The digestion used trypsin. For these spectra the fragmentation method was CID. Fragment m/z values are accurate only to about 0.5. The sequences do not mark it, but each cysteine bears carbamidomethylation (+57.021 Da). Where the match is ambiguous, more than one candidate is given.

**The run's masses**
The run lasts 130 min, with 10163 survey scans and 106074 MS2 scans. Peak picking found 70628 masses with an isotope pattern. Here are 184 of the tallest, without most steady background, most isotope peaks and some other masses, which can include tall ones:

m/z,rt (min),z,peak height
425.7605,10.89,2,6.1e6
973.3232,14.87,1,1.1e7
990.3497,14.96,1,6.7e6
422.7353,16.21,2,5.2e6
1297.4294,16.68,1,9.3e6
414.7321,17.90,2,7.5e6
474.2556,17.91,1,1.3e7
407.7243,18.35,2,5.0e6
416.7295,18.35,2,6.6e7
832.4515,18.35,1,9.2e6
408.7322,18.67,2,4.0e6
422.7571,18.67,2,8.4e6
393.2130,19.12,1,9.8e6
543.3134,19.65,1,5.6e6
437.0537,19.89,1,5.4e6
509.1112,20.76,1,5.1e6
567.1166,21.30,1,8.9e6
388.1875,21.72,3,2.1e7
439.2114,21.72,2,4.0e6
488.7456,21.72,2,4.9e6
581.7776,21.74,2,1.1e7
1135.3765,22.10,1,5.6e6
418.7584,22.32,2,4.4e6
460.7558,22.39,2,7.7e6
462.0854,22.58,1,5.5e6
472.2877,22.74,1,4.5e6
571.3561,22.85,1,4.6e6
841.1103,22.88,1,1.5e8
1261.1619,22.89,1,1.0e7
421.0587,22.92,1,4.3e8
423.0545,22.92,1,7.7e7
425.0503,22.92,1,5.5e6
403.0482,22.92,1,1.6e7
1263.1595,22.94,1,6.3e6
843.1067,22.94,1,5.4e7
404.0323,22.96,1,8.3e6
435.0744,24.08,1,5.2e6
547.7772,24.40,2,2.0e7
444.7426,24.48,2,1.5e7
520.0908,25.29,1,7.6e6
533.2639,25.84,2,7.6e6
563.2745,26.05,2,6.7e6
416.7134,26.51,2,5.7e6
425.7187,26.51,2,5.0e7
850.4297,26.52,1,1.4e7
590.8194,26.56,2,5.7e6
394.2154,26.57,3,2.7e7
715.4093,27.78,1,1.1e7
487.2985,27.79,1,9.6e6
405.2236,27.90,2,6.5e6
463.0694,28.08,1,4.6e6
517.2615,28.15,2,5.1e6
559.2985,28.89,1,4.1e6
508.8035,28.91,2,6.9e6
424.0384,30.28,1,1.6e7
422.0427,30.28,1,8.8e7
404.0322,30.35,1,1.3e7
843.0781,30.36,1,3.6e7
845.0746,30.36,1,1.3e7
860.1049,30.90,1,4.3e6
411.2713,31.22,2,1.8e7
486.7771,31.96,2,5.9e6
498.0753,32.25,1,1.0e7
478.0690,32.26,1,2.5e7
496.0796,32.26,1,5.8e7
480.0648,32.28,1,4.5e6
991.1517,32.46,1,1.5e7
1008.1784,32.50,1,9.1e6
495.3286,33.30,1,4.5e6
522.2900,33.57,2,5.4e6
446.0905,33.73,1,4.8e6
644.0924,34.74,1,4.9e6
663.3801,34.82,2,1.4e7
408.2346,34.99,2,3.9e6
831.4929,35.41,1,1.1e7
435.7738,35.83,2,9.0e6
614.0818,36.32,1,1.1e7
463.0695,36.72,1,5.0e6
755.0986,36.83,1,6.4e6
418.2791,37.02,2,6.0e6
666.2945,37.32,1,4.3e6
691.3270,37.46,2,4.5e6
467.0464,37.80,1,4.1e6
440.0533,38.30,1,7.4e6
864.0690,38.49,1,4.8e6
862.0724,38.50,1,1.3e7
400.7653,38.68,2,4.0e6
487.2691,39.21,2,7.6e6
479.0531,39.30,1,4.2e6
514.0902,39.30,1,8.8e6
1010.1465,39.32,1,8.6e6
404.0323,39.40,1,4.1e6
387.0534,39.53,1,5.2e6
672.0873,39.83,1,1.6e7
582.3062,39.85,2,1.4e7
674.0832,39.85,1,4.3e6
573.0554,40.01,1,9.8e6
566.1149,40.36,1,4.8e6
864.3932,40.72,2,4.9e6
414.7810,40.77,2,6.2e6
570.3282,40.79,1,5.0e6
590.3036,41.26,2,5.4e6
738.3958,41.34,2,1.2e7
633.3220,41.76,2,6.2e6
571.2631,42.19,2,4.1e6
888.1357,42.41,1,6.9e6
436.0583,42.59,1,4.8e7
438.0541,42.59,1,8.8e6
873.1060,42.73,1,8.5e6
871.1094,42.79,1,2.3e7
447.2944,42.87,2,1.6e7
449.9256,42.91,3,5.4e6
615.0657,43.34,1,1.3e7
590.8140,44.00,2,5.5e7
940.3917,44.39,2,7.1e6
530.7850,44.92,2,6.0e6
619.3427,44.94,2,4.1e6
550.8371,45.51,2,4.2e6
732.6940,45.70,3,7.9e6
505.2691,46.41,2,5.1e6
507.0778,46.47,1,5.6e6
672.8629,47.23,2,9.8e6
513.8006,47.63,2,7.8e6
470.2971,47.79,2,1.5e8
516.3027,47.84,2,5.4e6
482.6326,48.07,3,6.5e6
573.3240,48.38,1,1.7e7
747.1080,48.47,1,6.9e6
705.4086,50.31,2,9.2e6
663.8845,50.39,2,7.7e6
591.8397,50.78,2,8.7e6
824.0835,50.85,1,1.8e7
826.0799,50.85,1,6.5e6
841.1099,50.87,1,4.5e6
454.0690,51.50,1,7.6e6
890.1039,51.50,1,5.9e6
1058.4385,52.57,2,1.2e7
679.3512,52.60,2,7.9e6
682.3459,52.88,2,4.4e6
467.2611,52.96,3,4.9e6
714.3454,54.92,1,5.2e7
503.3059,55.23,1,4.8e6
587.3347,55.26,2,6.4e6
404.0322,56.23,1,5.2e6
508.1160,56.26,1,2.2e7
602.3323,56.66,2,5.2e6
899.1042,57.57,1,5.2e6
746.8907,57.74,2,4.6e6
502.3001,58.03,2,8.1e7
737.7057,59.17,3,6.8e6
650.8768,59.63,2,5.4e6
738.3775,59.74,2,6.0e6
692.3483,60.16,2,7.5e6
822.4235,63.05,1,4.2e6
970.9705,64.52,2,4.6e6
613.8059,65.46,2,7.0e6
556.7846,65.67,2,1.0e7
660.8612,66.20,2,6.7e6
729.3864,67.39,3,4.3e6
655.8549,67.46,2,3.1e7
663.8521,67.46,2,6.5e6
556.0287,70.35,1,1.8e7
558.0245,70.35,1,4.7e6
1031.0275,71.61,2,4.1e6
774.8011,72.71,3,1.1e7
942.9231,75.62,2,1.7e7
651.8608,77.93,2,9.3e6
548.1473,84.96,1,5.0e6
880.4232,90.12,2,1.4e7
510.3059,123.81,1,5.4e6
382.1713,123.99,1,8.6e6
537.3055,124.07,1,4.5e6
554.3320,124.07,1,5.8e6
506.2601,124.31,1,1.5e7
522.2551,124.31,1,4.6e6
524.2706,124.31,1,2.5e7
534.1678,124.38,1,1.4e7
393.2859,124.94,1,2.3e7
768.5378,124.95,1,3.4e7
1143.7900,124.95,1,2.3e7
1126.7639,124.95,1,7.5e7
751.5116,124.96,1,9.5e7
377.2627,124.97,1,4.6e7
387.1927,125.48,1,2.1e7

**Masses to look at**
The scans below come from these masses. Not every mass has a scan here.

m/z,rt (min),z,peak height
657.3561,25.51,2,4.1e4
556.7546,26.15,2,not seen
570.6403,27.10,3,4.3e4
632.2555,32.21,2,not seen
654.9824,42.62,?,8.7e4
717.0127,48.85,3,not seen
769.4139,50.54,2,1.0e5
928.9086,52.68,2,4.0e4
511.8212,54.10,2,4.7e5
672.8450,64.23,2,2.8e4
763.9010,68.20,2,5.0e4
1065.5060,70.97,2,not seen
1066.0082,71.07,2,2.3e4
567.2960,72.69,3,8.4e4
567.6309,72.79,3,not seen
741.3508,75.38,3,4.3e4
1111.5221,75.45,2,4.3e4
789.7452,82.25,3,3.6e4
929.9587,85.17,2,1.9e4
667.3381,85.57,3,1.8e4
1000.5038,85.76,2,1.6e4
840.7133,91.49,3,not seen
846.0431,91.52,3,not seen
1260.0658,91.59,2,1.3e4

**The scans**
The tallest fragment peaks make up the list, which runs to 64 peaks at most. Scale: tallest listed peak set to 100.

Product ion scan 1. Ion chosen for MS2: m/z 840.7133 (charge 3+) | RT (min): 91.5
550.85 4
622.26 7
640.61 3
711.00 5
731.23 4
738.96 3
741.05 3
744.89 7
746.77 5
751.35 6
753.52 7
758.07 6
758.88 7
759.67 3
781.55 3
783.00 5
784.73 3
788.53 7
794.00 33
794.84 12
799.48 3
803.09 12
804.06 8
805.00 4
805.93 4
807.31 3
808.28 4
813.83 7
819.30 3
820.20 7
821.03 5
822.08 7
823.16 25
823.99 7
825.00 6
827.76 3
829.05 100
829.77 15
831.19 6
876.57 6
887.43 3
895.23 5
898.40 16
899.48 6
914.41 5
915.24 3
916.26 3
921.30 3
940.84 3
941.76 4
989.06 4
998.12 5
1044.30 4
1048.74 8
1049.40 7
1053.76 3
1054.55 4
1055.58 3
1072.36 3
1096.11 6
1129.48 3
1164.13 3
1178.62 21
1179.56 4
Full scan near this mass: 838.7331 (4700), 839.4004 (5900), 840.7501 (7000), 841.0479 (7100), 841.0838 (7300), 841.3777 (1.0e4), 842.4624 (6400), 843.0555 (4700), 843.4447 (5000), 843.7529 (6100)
Proposed peptide: AEDVQGMNVLTNFWGMDFTTDK with an M+1 precursor (unlikely)
Marked peaks: 829.05 is y14-H2O++, 823.16 is b15-H2O++, 803.09 is b14++, 914.41 is y8, 731.23 is b7, 915.24 is y8 isotope

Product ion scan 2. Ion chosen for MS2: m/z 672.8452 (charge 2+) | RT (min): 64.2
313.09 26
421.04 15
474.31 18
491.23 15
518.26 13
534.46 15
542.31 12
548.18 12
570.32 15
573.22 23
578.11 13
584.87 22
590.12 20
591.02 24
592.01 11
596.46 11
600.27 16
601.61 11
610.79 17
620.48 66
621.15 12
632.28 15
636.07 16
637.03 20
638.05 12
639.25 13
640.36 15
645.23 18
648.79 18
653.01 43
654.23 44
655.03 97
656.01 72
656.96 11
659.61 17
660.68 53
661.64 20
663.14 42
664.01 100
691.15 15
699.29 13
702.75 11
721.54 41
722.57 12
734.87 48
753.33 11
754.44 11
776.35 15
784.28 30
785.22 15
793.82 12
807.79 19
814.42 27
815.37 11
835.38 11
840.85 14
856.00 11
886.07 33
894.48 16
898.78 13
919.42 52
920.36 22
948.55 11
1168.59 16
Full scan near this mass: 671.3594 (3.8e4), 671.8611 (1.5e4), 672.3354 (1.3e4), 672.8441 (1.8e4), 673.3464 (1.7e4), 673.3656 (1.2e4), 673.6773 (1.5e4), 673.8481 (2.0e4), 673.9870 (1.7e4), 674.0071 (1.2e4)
Proposed peptide: NVVLPTGGDAMIAS (probable)
Marked peaks: 664.01 is p-H2O++, 919.42 is y10, 721.54 is y8, 313.09 is b3, 920.36 is y10 isotope, 1168.59 is b12, 421.04 is y4, 722.57 is y8 isotope, 835.38 is b9-H2O

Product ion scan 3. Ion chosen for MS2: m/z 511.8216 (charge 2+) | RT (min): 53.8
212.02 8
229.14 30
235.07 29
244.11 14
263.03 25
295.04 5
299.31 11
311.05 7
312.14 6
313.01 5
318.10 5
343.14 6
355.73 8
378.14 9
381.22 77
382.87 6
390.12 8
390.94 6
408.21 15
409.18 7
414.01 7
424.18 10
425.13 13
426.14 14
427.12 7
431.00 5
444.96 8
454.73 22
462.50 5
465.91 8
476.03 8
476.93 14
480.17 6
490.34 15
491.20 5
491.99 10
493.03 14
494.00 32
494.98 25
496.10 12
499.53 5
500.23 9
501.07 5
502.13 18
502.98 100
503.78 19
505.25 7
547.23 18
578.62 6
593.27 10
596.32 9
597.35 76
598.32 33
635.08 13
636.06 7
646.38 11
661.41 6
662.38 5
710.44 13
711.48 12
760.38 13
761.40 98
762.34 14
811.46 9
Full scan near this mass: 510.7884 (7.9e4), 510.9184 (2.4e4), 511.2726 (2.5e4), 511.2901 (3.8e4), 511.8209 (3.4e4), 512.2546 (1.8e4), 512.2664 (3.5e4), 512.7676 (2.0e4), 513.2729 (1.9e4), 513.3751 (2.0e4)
Proposed peptide: NPTLPVLIR (confident)
Marked peaks: 502.98 is p-H2O++, 597.35 is y5, 598.32 is y5 isotope, 454.73 is y8++, 408.21 is b4-H2O, 426.14 is b4, 710.44 is y6, 299.31 is y5++, 811.46 is y7, 500.23 is y4, 355.73 is y6++, 212.02 is b2, 505.25 is b5-H2O, 295.04 is b3-H2O

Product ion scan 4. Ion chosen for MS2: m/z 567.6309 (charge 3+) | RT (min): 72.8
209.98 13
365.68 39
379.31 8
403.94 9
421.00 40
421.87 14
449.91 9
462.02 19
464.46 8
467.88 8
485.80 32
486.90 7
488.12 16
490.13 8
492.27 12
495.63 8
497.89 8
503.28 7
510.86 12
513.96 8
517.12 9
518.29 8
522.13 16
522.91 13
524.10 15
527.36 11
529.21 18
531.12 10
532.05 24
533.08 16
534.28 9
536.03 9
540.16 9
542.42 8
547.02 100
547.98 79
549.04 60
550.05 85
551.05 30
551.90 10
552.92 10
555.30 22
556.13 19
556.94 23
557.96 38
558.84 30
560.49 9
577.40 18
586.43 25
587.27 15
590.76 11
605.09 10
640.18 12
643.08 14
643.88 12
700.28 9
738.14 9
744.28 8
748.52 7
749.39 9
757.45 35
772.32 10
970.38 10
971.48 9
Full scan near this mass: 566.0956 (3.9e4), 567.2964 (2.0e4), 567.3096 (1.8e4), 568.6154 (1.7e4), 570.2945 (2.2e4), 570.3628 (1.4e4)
Proposed peptide: ADDNLQSLHTLLFGR with an M+1 precursor (confident)
Marked peaks: 757.45 is y13++, 586.43 is y10++, 529.21 is b5, 643.08 is y11++, 640.18 is b6-NH3, 492.27 is y4, 700.28 is y12++, 379.31 is y3, 497.89 is b9++, 744.28 is b7, 748.52 is y13-H2O++

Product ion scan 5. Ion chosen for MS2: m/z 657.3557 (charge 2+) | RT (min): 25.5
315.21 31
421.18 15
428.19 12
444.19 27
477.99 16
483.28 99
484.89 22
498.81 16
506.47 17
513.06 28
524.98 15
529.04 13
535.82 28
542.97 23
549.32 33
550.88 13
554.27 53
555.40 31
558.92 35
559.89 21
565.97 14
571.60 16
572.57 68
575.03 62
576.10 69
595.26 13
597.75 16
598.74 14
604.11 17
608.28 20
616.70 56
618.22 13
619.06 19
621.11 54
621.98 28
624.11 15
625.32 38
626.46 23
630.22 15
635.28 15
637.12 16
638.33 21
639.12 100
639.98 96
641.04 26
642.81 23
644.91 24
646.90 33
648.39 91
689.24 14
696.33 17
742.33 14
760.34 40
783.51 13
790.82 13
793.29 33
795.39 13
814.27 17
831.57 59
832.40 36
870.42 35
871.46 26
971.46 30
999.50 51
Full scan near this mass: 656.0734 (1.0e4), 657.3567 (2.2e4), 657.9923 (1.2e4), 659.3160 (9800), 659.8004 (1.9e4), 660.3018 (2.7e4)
Proposed peptide: SGVVTSSAAAPAPAK (confident)
Marked peaks: 483.28 is y5, 648.39 is p-H2O++, 554.27 is y6, 999.50 is b12, 760.34 is b9, 625.32 is y7, 870.42 is y10, 315.21 is y3, 971.46 is y11, 535.82 is y12++, 444.19 is b5, 608.28 is y7-NH3, 696.33 is y8, 689.24 is b8, 742.33 is b9-H2O, 783.51 is y9, 618.22 is b7

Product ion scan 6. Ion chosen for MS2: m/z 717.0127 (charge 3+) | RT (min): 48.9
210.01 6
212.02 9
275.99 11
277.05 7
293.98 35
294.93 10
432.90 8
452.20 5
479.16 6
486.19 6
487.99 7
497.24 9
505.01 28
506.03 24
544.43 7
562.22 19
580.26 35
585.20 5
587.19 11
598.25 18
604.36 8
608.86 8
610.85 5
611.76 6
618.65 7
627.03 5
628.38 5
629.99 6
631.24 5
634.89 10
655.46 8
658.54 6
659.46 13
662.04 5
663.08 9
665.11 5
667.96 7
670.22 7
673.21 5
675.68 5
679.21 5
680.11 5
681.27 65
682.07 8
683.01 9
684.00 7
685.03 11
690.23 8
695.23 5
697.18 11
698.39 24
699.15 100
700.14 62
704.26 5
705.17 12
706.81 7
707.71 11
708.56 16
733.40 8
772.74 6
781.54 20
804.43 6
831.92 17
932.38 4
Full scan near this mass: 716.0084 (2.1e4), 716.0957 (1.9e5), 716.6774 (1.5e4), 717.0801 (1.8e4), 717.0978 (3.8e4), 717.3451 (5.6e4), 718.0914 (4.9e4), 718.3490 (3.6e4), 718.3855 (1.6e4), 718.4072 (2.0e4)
Proposed peptide: DKIETPEQFQQAEDTVNR with an M+1 precursor (confident)
Marked peaks: 293.98 is b5++, 781.54 is y13++, 831.92 is y14++, 708.56 is b12++, 659.46 is y11-H2O++, 587.19 is b5 or y5-NH3, 604.36 is y5 or y10++, 733.40 is y6, 608.86 is b10++, 486.19 is b4, 804.43 is y7, 932.38 is y8

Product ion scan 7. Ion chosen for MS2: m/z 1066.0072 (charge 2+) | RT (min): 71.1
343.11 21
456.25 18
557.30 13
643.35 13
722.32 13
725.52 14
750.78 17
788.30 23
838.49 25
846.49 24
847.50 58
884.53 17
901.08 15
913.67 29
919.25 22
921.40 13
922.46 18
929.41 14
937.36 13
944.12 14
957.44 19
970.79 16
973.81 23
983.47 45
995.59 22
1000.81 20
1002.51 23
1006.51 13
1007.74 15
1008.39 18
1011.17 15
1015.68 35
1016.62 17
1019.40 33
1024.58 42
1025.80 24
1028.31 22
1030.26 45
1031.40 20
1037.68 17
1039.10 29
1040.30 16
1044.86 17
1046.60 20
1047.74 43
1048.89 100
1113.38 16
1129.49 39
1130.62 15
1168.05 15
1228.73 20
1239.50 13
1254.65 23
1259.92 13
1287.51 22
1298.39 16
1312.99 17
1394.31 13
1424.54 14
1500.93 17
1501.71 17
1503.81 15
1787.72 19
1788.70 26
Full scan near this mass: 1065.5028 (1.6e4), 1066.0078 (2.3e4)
Proposed peptide: AM[+15.9949]LDEYYVGDIDTATIPAR with an M+1 precursor (likely)
Marked peaks: 983.47 is b8-H2O, 1030.26 is y18++, 1129.49 is y11, 1788.70 is b16 isotope, 343.11 is y3, 1228.73 is y12, 1787.72 is b16, 957.44 is y9, 456.25 is y4, 1130.62 is y11 isotope, 557.30 is y5

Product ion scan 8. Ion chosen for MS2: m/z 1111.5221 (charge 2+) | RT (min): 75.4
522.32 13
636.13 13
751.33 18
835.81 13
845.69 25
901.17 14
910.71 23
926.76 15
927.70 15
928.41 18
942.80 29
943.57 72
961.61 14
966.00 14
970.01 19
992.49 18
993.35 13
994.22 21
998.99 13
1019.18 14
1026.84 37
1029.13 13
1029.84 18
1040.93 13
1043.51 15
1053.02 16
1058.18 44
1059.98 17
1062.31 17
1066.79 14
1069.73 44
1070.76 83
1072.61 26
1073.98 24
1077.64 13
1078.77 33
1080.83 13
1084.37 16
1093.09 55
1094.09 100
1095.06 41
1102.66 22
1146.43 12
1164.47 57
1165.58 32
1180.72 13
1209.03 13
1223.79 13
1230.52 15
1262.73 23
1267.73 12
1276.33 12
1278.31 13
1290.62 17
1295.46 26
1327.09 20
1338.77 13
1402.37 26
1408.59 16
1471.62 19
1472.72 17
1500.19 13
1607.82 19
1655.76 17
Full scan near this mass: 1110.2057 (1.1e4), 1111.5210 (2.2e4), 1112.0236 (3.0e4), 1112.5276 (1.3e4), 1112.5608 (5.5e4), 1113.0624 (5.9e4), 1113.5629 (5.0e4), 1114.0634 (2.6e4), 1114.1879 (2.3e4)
Proposed peptide: SAENLGELLMGDQIDNSPYR (probable)
Marked peaks: 1164.47 is y10, 1165.58 is y10 isotope, 1295.46 is y11, 1102.66 is p-H2O++, 1471.62 is b14, 751.33 is y6, 992.49 is y8, 1472.72 is b14 isotope, 1408.59 is y12, 1230.52 is b12, 993.35 is y8 isotope, 636.13 is y5, 522.32 is y4, 1146.43 is y10-H2O

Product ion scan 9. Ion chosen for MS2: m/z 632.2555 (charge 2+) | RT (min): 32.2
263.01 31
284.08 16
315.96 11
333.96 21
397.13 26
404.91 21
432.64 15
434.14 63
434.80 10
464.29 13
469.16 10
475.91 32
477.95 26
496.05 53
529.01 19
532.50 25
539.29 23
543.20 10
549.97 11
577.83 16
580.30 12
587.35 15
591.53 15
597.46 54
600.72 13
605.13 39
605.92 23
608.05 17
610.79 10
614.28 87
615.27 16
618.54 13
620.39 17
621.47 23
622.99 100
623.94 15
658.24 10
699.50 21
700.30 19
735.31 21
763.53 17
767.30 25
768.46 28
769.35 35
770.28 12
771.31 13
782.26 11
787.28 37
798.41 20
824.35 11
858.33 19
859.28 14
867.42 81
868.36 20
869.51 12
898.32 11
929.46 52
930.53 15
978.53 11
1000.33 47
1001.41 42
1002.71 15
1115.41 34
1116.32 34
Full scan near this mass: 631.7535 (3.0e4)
Proposed peptide: AAADAEEEAAADE with an M+1 precursor (confident)
Marked peaks: 622.99 is p-H2O++, 929.46 is b10, 1000.33 is b11, 605.13 is y6, 787.28 is b8, 1115.41 is b12, 263.01 is y2, 333.96 is y3, 529.01 is b6, 858.33 is b9, 930.53 is b10 isotope, 658.24 is b7

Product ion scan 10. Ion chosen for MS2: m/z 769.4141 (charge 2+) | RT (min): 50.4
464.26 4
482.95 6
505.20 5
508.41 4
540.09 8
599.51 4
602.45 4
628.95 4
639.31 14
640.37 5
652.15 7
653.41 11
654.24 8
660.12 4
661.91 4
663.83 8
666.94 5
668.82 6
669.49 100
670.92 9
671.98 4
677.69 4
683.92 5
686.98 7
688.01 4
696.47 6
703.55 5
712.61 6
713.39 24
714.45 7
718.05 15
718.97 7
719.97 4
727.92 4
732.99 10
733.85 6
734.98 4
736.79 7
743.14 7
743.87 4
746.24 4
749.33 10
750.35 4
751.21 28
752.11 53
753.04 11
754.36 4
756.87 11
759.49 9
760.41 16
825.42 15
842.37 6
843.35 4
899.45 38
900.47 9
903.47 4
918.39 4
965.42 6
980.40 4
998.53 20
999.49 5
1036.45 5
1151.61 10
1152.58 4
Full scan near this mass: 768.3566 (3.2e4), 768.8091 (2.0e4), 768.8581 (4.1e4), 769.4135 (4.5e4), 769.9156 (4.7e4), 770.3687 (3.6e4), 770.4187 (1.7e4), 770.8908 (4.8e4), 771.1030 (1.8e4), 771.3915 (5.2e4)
Proposed peptide: ISPEIVGEPVEVNR (probable)
Marked peaks: 669.49 is y12++, 899.45 is y8, 713.39 is y6, 998.53 is y9, 760.41 is p-H2O++, 825.42 is b8, 639.31 is b6, 900.47 is y8 isotope, 714.45 is y6 isotope, 842.37 is y7, 696.47 is b7, 640.37 is b6 isotope, 999.49 is y9 isotope, 843.35 is y7 isotope

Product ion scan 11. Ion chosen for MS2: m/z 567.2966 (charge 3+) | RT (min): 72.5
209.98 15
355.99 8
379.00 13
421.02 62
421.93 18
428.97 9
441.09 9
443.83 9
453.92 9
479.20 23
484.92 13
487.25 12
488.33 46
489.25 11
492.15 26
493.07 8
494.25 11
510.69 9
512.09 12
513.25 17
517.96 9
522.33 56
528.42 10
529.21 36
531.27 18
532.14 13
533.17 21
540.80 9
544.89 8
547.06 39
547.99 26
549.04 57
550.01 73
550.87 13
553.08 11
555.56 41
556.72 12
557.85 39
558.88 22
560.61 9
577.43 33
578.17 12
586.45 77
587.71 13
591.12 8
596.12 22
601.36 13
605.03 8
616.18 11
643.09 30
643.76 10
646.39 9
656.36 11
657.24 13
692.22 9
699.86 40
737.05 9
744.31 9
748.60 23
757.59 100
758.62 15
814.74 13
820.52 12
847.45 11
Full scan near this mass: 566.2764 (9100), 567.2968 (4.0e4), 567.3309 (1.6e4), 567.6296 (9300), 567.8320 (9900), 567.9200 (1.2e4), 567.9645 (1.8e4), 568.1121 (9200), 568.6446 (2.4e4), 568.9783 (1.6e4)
Proposed peptide: ADDNLQSLHTLLFGR (confident)
Marked peaks: 757.59 is y13++, 586.45 is y10++, 522.33 is y9++, 699.86 is y12++, 529.21 is b5, 643.09 is y11++, 492.15 is y4, 657.24 is b6, 744.31 is b7, 493.07 is y4 isotope, 605.03 is b11++

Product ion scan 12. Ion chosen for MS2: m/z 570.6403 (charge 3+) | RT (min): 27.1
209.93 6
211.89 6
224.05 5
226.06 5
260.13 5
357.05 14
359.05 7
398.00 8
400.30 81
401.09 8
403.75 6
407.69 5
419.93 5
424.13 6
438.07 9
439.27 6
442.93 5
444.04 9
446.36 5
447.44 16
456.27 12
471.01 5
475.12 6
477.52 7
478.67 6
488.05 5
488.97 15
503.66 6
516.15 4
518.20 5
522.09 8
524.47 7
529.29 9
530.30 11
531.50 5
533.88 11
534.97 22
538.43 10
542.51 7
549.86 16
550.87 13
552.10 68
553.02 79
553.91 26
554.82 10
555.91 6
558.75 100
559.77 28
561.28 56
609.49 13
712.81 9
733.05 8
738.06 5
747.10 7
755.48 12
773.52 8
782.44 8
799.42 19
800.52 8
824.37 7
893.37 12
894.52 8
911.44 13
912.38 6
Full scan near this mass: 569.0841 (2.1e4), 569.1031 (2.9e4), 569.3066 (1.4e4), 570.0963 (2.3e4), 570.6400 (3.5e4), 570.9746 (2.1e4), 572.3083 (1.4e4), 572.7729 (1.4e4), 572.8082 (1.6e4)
Proposed peptide: EAPKPTEASPQVTQVK (probable)
Marked peaks: 400.30 is y7++, 534.97 is y10-H2O++, 799.42 is y7, 447.44 is b9-H2O++, 911.44 is b9, 609.49 is b12-H2O++, 755.48 is y14++, 456.27 is b9++, 444.04 is y8++, 733.05 is b14++, 773.52 is b15-H2O++, 800.52 is y7 isotope, 824.37 is b8, 912.38 is b9 isotope

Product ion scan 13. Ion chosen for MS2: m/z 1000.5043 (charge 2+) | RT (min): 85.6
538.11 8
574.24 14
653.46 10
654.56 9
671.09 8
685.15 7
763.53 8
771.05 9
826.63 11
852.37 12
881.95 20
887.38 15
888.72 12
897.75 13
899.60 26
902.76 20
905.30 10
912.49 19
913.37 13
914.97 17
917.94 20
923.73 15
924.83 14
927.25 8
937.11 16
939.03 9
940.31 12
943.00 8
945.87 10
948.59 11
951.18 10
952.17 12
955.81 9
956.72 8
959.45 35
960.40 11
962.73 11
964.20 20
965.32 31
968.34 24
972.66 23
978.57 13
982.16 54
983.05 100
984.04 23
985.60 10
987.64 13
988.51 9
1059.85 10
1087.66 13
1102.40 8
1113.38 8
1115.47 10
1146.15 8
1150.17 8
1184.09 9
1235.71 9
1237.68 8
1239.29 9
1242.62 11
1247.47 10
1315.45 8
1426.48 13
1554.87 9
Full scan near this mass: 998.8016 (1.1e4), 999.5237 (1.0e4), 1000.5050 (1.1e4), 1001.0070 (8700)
Proposed peptide: GFAYVEFVEAEAIQEAVK (probable)
Marked peaks: 887.38 is y8, 574.24 is y5, 913.37 is b8, 1426.48 is b13, 1242.62 is b11, 538.11 is b5, 1113.38 is b10

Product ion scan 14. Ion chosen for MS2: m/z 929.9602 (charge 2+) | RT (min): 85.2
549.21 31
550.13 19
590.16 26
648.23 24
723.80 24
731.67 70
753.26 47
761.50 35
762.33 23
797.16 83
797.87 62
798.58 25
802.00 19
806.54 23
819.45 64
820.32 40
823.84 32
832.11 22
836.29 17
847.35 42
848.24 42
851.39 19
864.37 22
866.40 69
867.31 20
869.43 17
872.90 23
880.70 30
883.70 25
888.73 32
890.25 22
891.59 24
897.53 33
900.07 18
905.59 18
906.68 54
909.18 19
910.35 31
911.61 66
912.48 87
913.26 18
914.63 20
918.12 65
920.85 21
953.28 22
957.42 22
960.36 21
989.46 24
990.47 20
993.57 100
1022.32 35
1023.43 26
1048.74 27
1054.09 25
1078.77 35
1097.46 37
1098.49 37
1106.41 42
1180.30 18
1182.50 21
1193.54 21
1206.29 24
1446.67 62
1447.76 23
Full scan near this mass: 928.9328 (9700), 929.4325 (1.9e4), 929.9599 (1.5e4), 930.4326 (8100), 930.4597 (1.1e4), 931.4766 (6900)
Proposed peptide: [-17.0265]-QYTVDYISSPEVSFLK (probable)
Marked peaks: 993.57 is y9, 866.40 is b7, 819.45 is y7, 906.68 is y8, 753.26 is b6, 1106.41 is y10, 820.32 is y7 isotope, 590.16 is b5, 953.28 is b8, 920.85 is p-H2O++, 867.31 is b7 isotope

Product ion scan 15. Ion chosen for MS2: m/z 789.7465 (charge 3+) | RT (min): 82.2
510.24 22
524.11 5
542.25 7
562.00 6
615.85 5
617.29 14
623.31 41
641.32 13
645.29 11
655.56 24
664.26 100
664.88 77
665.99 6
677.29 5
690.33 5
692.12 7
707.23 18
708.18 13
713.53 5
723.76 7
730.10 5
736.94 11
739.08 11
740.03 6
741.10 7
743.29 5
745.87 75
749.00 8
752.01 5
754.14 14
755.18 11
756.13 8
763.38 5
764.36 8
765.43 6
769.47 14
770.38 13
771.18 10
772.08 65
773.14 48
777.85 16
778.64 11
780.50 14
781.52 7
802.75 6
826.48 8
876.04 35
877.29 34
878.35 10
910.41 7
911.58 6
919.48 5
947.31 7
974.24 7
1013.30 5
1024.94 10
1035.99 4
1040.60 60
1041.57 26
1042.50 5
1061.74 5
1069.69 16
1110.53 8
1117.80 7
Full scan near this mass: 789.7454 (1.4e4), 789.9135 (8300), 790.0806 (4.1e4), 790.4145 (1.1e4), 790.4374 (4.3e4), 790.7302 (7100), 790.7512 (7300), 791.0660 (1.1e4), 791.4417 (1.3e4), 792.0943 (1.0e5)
Proposed peptide: LGDALFFLYPPSQDSAVQVTAK (probable)
Marked peaks: 664.26 is y13++, 745.87 is y14++, 1040.60 is b9, 876.04 is y16++, 617.29 is b6, 645.29 is y6, 736.94 is y14-H2O++, 1024.94 is b19++, 764.36 is b7, 615.85 is y12++

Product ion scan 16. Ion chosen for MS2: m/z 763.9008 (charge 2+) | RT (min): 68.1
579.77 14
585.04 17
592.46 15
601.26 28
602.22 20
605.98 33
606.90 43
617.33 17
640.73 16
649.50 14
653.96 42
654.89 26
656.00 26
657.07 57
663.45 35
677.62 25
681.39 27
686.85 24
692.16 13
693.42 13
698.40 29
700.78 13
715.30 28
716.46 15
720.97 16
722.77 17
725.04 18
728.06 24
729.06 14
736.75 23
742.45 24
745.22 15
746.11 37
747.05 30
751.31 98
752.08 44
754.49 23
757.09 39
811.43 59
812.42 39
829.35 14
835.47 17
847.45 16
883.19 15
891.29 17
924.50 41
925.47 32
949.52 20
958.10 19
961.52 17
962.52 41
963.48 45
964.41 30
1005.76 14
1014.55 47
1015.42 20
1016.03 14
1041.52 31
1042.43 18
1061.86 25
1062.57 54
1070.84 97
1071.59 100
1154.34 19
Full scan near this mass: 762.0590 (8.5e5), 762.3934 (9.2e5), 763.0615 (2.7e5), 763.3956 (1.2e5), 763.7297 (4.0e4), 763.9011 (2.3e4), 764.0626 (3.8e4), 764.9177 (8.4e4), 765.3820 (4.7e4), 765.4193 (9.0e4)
Proposed peptide: CVDNILPLPEDLK with an M+1 precursor (likely)
Marked peaks: 811.43 is y7, 924.50 is y8, 601.26 is y5, 715.30 is b6, 754.49 is p-H2O++, 602.22 is b5, 716.46 is b6 isotope

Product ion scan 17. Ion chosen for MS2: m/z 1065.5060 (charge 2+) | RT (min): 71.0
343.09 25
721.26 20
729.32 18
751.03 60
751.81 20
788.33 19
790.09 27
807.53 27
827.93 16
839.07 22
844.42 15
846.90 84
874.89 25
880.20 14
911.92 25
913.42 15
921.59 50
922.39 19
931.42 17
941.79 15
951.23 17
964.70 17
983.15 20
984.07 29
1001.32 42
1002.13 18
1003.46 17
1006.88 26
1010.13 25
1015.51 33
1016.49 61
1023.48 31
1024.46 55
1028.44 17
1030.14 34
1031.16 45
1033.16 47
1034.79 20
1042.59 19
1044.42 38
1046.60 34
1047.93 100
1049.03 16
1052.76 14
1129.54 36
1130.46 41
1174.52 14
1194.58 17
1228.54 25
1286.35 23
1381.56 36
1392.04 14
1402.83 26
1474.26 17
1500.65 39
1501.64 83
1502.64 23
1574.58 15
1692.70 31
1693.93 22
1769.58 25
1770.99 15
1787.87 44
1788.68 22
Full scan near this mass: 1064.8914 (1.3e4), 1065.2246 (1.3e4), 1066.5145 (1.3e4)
Proposed peptide: AM[+15.9949]LDEYYVGDIDTATIPAR (probable)
Marked peaks: 1787.87 is b16, 1001.32 is b8, 1129.54 is y11, 1030.14 is y18++, 1228.54 is y12, 343.09 is y3, 1286.35 is b11, 1788.68 is b16 isotope, 721.26 is b6-H2O, 729.32 is y7, 1002.13 is b8 isotope, 844.42 is y8

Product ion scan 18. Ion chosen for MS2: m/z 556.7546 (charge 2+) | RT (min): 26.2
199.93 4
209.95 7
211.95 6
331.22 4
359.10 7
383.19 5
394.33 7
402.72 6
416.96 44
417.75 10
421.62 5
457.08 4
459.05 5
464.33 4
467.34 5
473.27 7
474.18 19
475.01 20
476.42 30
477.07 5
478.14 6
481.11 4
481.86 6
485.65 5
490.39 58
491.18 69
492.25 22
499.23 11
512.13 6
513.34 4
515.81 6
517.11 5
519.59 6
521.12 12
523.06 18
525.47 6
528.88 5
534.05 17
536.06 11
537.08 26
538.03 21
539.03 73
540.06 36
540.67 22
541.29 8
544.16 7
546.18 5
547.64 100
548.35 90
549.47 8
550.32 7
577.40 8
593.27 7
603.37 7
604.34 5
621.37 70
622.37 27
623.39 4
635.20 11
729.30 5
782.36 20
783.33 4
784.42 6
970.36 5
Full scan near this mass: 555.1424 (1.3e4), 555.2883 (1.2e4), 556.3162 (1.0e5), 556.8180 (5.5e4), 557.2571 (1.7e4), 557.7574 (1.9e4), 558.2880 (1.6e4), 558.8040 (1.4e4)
Proposed peptide: AAGMFSGTQDK (confident)
Marked peaks: 547.64 is p-H2O++, 548.35 is y5, 491.18 is y4, 492.25 is y4 isotope, 782.36 is y7, 474.18 is y4-NH3, 521.12 is y10++, 635.20 is y6, 549.47 is y5 isotope, 473.27 is y4-H2O, 478.14 is b5, 970.36 is y9, 331.22 is b4, 783.33 is y7 isotope

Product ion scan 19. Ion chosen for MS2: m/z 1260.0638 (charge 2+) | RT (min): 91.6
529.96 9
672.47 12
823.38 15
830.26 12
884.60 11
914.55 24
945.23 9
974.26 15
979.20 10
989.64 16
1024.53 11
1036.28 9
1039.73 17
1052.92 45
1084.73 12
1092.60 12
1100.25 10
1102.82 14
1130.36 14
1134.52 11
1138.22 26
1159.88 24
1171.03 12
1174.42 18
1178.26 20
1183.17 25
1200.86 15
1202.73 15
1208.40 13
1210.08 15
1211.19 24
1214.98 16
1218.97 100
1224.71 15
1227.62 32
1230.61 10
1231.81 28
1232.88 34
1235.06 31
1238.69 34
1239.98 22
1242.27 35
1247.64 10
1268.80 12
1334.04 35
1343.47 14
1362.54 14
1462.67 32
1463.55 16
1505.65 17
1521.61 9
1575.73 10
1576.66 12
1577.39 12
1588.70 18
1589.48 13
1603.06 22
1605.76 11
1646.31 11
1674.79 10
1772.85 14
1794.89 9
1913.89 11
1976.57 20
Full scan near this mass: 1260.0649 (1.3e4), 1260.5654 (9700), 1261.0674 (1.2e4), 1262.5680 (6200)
Proposed peptide: AEDVQGMNVLTNFWGMDFTTDK (confident)
Marked peaks: 1052.92 is y18++, 1462.67 is y12, 914.55 is y8, 1588.70 is b14-NH3, 1463.55 is y12 isotope, 1224.71 is y21++, 1102.82 is y19++, 1605.76 is b14, 1674.79 is y14, 1247.64 is y10, 1230.61 is y10-NH3, 1575.73 is y13

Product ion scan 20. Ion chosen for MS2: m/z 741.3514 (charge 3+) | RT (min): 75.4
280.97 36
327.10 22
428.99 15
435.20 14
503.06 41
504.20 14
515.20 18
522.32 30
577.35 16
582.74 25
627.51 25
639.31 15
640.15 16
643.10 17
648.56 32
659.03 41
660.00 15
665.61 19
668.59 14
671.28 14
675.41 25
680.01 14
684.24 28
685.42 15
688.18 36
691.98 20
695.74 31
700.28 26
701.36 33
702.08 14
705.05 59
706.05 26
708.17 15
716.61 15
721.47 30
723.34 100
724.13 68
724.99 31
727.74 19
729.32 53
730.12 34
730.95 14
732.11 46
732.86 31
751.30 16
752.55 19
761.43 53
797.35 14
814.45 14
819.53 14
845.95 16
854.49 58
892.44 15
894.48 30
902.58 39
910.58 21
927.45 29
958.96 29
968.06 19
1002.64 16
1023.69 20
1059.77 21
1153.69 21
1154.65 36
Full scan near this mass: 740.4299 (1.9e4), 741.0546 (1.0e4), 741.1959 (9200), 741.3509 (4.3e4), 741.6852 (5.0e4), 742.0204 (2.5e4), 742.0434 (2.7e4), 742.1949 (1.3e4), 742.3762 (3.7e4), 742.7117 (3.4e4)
Proposed peptide: SAENLGELLMGDQIDNSPYR (confident)
Marked peaks: 705.05 is y12++, 854.49 is y15++, 761.43 is y13++, 701.36 is b7, 648.56 is y11++, 894.48 is b17++, 522.32 is y4, 927.45 is b9, 684.24 is b7-NH3, 582.74 is y10++, 968.06 is y17++, 515.20 is b5, 751.30 is y6, 685.42 is b7-NH3 isotope, 814.45 is b8, 680.01 is b13++, 797.35 is b8-NH3, 435.20 is y3

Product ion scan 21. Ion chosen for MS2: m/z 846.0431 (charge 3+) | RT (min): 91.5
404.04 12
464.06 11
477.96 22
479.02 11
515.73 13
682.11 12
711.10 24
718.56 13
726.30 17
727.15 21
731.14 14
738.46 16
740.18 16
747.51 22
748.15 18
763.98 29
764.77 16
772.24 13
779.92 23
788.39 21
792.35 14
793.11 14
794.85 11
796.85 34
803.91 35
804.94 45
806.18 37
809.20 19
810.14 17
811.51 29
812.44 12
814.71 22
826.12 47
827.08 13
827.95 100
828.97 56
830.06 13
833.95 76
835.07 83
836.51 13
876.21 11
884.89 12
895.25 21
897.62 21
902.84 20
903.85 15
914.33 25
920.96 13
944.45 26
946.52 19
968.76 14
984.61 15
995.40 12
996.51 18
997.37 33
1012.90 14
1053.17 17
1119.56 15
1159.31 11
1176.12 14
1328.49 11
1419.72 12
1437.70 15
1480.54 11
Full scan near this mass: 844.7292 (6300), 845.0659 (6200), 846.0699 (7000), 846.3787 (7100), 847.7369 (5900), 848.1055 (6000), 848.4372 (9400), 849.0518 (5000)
Proposed peptide: AEDVQGMNVLTNFW[+15.9949]GMDFTTDK with an M+1 precursor (unlikely) or AEDVQGM[+15.9949]NVLTNFWGMDFTTDK with an M+1 precursor (unlikely) or AEDVQGMNVLTNFWGM[+15.9949]DFTTDK with an M+1 precursor (unlikely)
Marked peaks under the best match: 796.85 is y13++, 997.37 is y17++, 811.51 is b14++, 944.45 is b9, 914.33 is y8, 902.84 is y15++, 726.30 is y6, 740.18 is y12++, 968.76 is y16++, 1419.72 is b13, 464.06 is y4

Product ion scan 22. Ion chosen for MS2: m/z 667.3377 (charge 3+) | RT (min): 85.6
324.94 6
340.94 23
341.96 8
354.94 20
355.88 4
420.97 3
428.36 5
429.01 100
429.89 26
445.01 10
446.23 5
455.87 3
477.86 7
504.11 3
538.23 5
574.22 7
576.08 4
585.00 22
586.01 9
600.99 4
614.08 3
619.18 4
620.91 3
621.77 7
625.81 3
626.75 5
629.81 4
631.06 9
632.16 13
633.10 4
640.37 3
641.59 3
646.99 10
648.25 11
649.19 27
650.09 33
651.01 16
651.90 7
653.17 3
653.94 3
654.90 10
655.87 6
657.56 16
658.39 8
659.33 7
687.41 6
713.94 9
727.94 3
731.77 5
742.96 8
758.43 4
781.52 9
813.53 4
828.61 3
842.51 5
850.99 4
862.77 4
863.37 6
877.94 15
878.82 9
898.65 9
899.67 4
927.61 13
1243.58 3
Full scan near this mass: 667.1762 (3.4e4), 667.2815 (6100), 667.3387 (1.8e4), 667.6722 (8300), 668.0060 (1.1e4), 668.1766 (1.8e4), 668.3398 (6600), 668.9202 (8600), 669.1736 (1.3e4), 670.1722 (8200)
Proposed peptide: GFAYVEFVEAEAIQEAVK (probable)
Marked peaks: 585.00 is y11-H2O++, 657.56 is b12++, 877.94 is b16++, 927.61 is b17++, 648.25 is b12-H2O++, 713.94 is b13++, 781.52 is y14++, 898.65 is y16++, 574.22 is y5, 621.77 is b11++, 687.41 is y6, 538.23 is b5, 842.51 is b15++, 758.43 is y7

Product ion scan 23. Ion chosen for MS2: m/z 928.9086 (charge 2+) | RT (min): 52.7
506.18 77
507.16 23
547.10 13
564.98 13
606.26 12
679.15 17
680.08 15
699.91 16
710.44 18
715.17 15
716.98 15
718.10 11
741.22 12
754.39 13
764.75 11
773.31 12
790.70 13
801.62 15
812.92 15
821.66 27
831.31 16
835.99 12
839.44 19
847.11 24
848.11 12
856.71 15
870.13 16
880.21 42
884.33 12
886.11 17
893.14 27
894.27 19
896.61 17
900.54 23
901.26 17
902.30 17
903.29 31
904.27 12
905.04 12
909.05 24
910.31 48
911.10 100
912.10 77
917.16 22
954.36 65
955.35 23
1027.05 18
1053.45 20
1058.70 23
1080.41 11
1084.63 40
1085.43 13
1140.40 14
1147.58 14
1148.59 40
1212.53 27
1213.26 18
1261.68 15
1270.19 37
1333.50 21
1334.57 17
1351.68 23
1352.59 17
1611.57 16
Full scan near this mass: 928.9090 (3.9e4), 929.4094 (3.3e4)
Proposed peptide: ITCDENAVDEGFPYAR (probable)
Marked peaks: 506.18 is y4, 954.36 is y8, 903.29 is b8, 955.35 is y8 isotope, 507.16 is y4 isotope, 1333.50 is b12-H2O, 1053.45 is y9, 839.44 is y7, 710.44 is y6, 1334.57 is b12-H2O isotope, 1611.57 is b14, 715.17 is b6-H2O, 904.27 is b8 isotope

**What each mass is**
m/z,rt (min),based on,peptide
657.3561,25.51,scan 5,SGVVTSSAAAPAPAK
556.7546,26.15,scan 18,AAGMFSGTQDK
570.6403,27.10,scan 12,EAPKPTEASPQVTQVK
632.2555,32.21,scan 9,AAADAEEEAAADE with an M+1 precursor
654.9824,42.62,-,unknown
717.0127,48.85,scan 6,DKIETPEQFQQAEDTVNR with an M+1 precursor
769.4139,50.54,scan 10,ISPEIVGEPVEVNR
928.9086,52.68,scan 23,ITCDENAVDEGFPYAR
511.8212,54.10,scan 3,NPTLPVLIR
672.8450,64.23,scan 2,NVVLPTGGDAMIAS
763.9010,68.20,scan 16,CVDNILPLPEDLK with an M+1 precursor (uncertain)
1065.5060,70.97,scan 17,AM[+15.9949]LDEYYVGDIDTATIPAR
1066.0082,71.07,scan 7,AM[+15.9949]LDEYYVGDIDTATIPAR with an M+1 precursor (uncertain)
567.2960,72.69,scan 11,ADDNLQSLHTLLFGR
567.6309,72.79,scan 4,ADDNLQSLHTLLFGR with an M+1 precursor
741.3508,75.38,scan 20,SAENLGELLMGDQIDNSPYR
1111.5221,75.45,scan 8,SAENLGELLMGDQIDNSPYR
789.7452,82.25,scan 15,LGDALFFLYPPSQDSAVQVTAK
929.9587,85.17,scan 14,[-17.0265]-QYTVDYISSPEVSFLK
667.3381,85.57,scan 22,GFAYVEFVEAEAIQEAVK
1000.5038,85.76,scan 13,GFAYVEFVEAEAIQEAVK
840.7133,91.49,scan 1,AEDVQGMNVLTNFWGMDFTTDK with an M+1 precursor (only a guess)
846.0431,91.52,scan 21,AEDVQGMNVLTNFW[+15.9949]GMDFTTDK with an M+1 precursor (only a guess)
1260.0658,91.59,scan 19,AEDVQGMNVLTNFWGMDFTTDK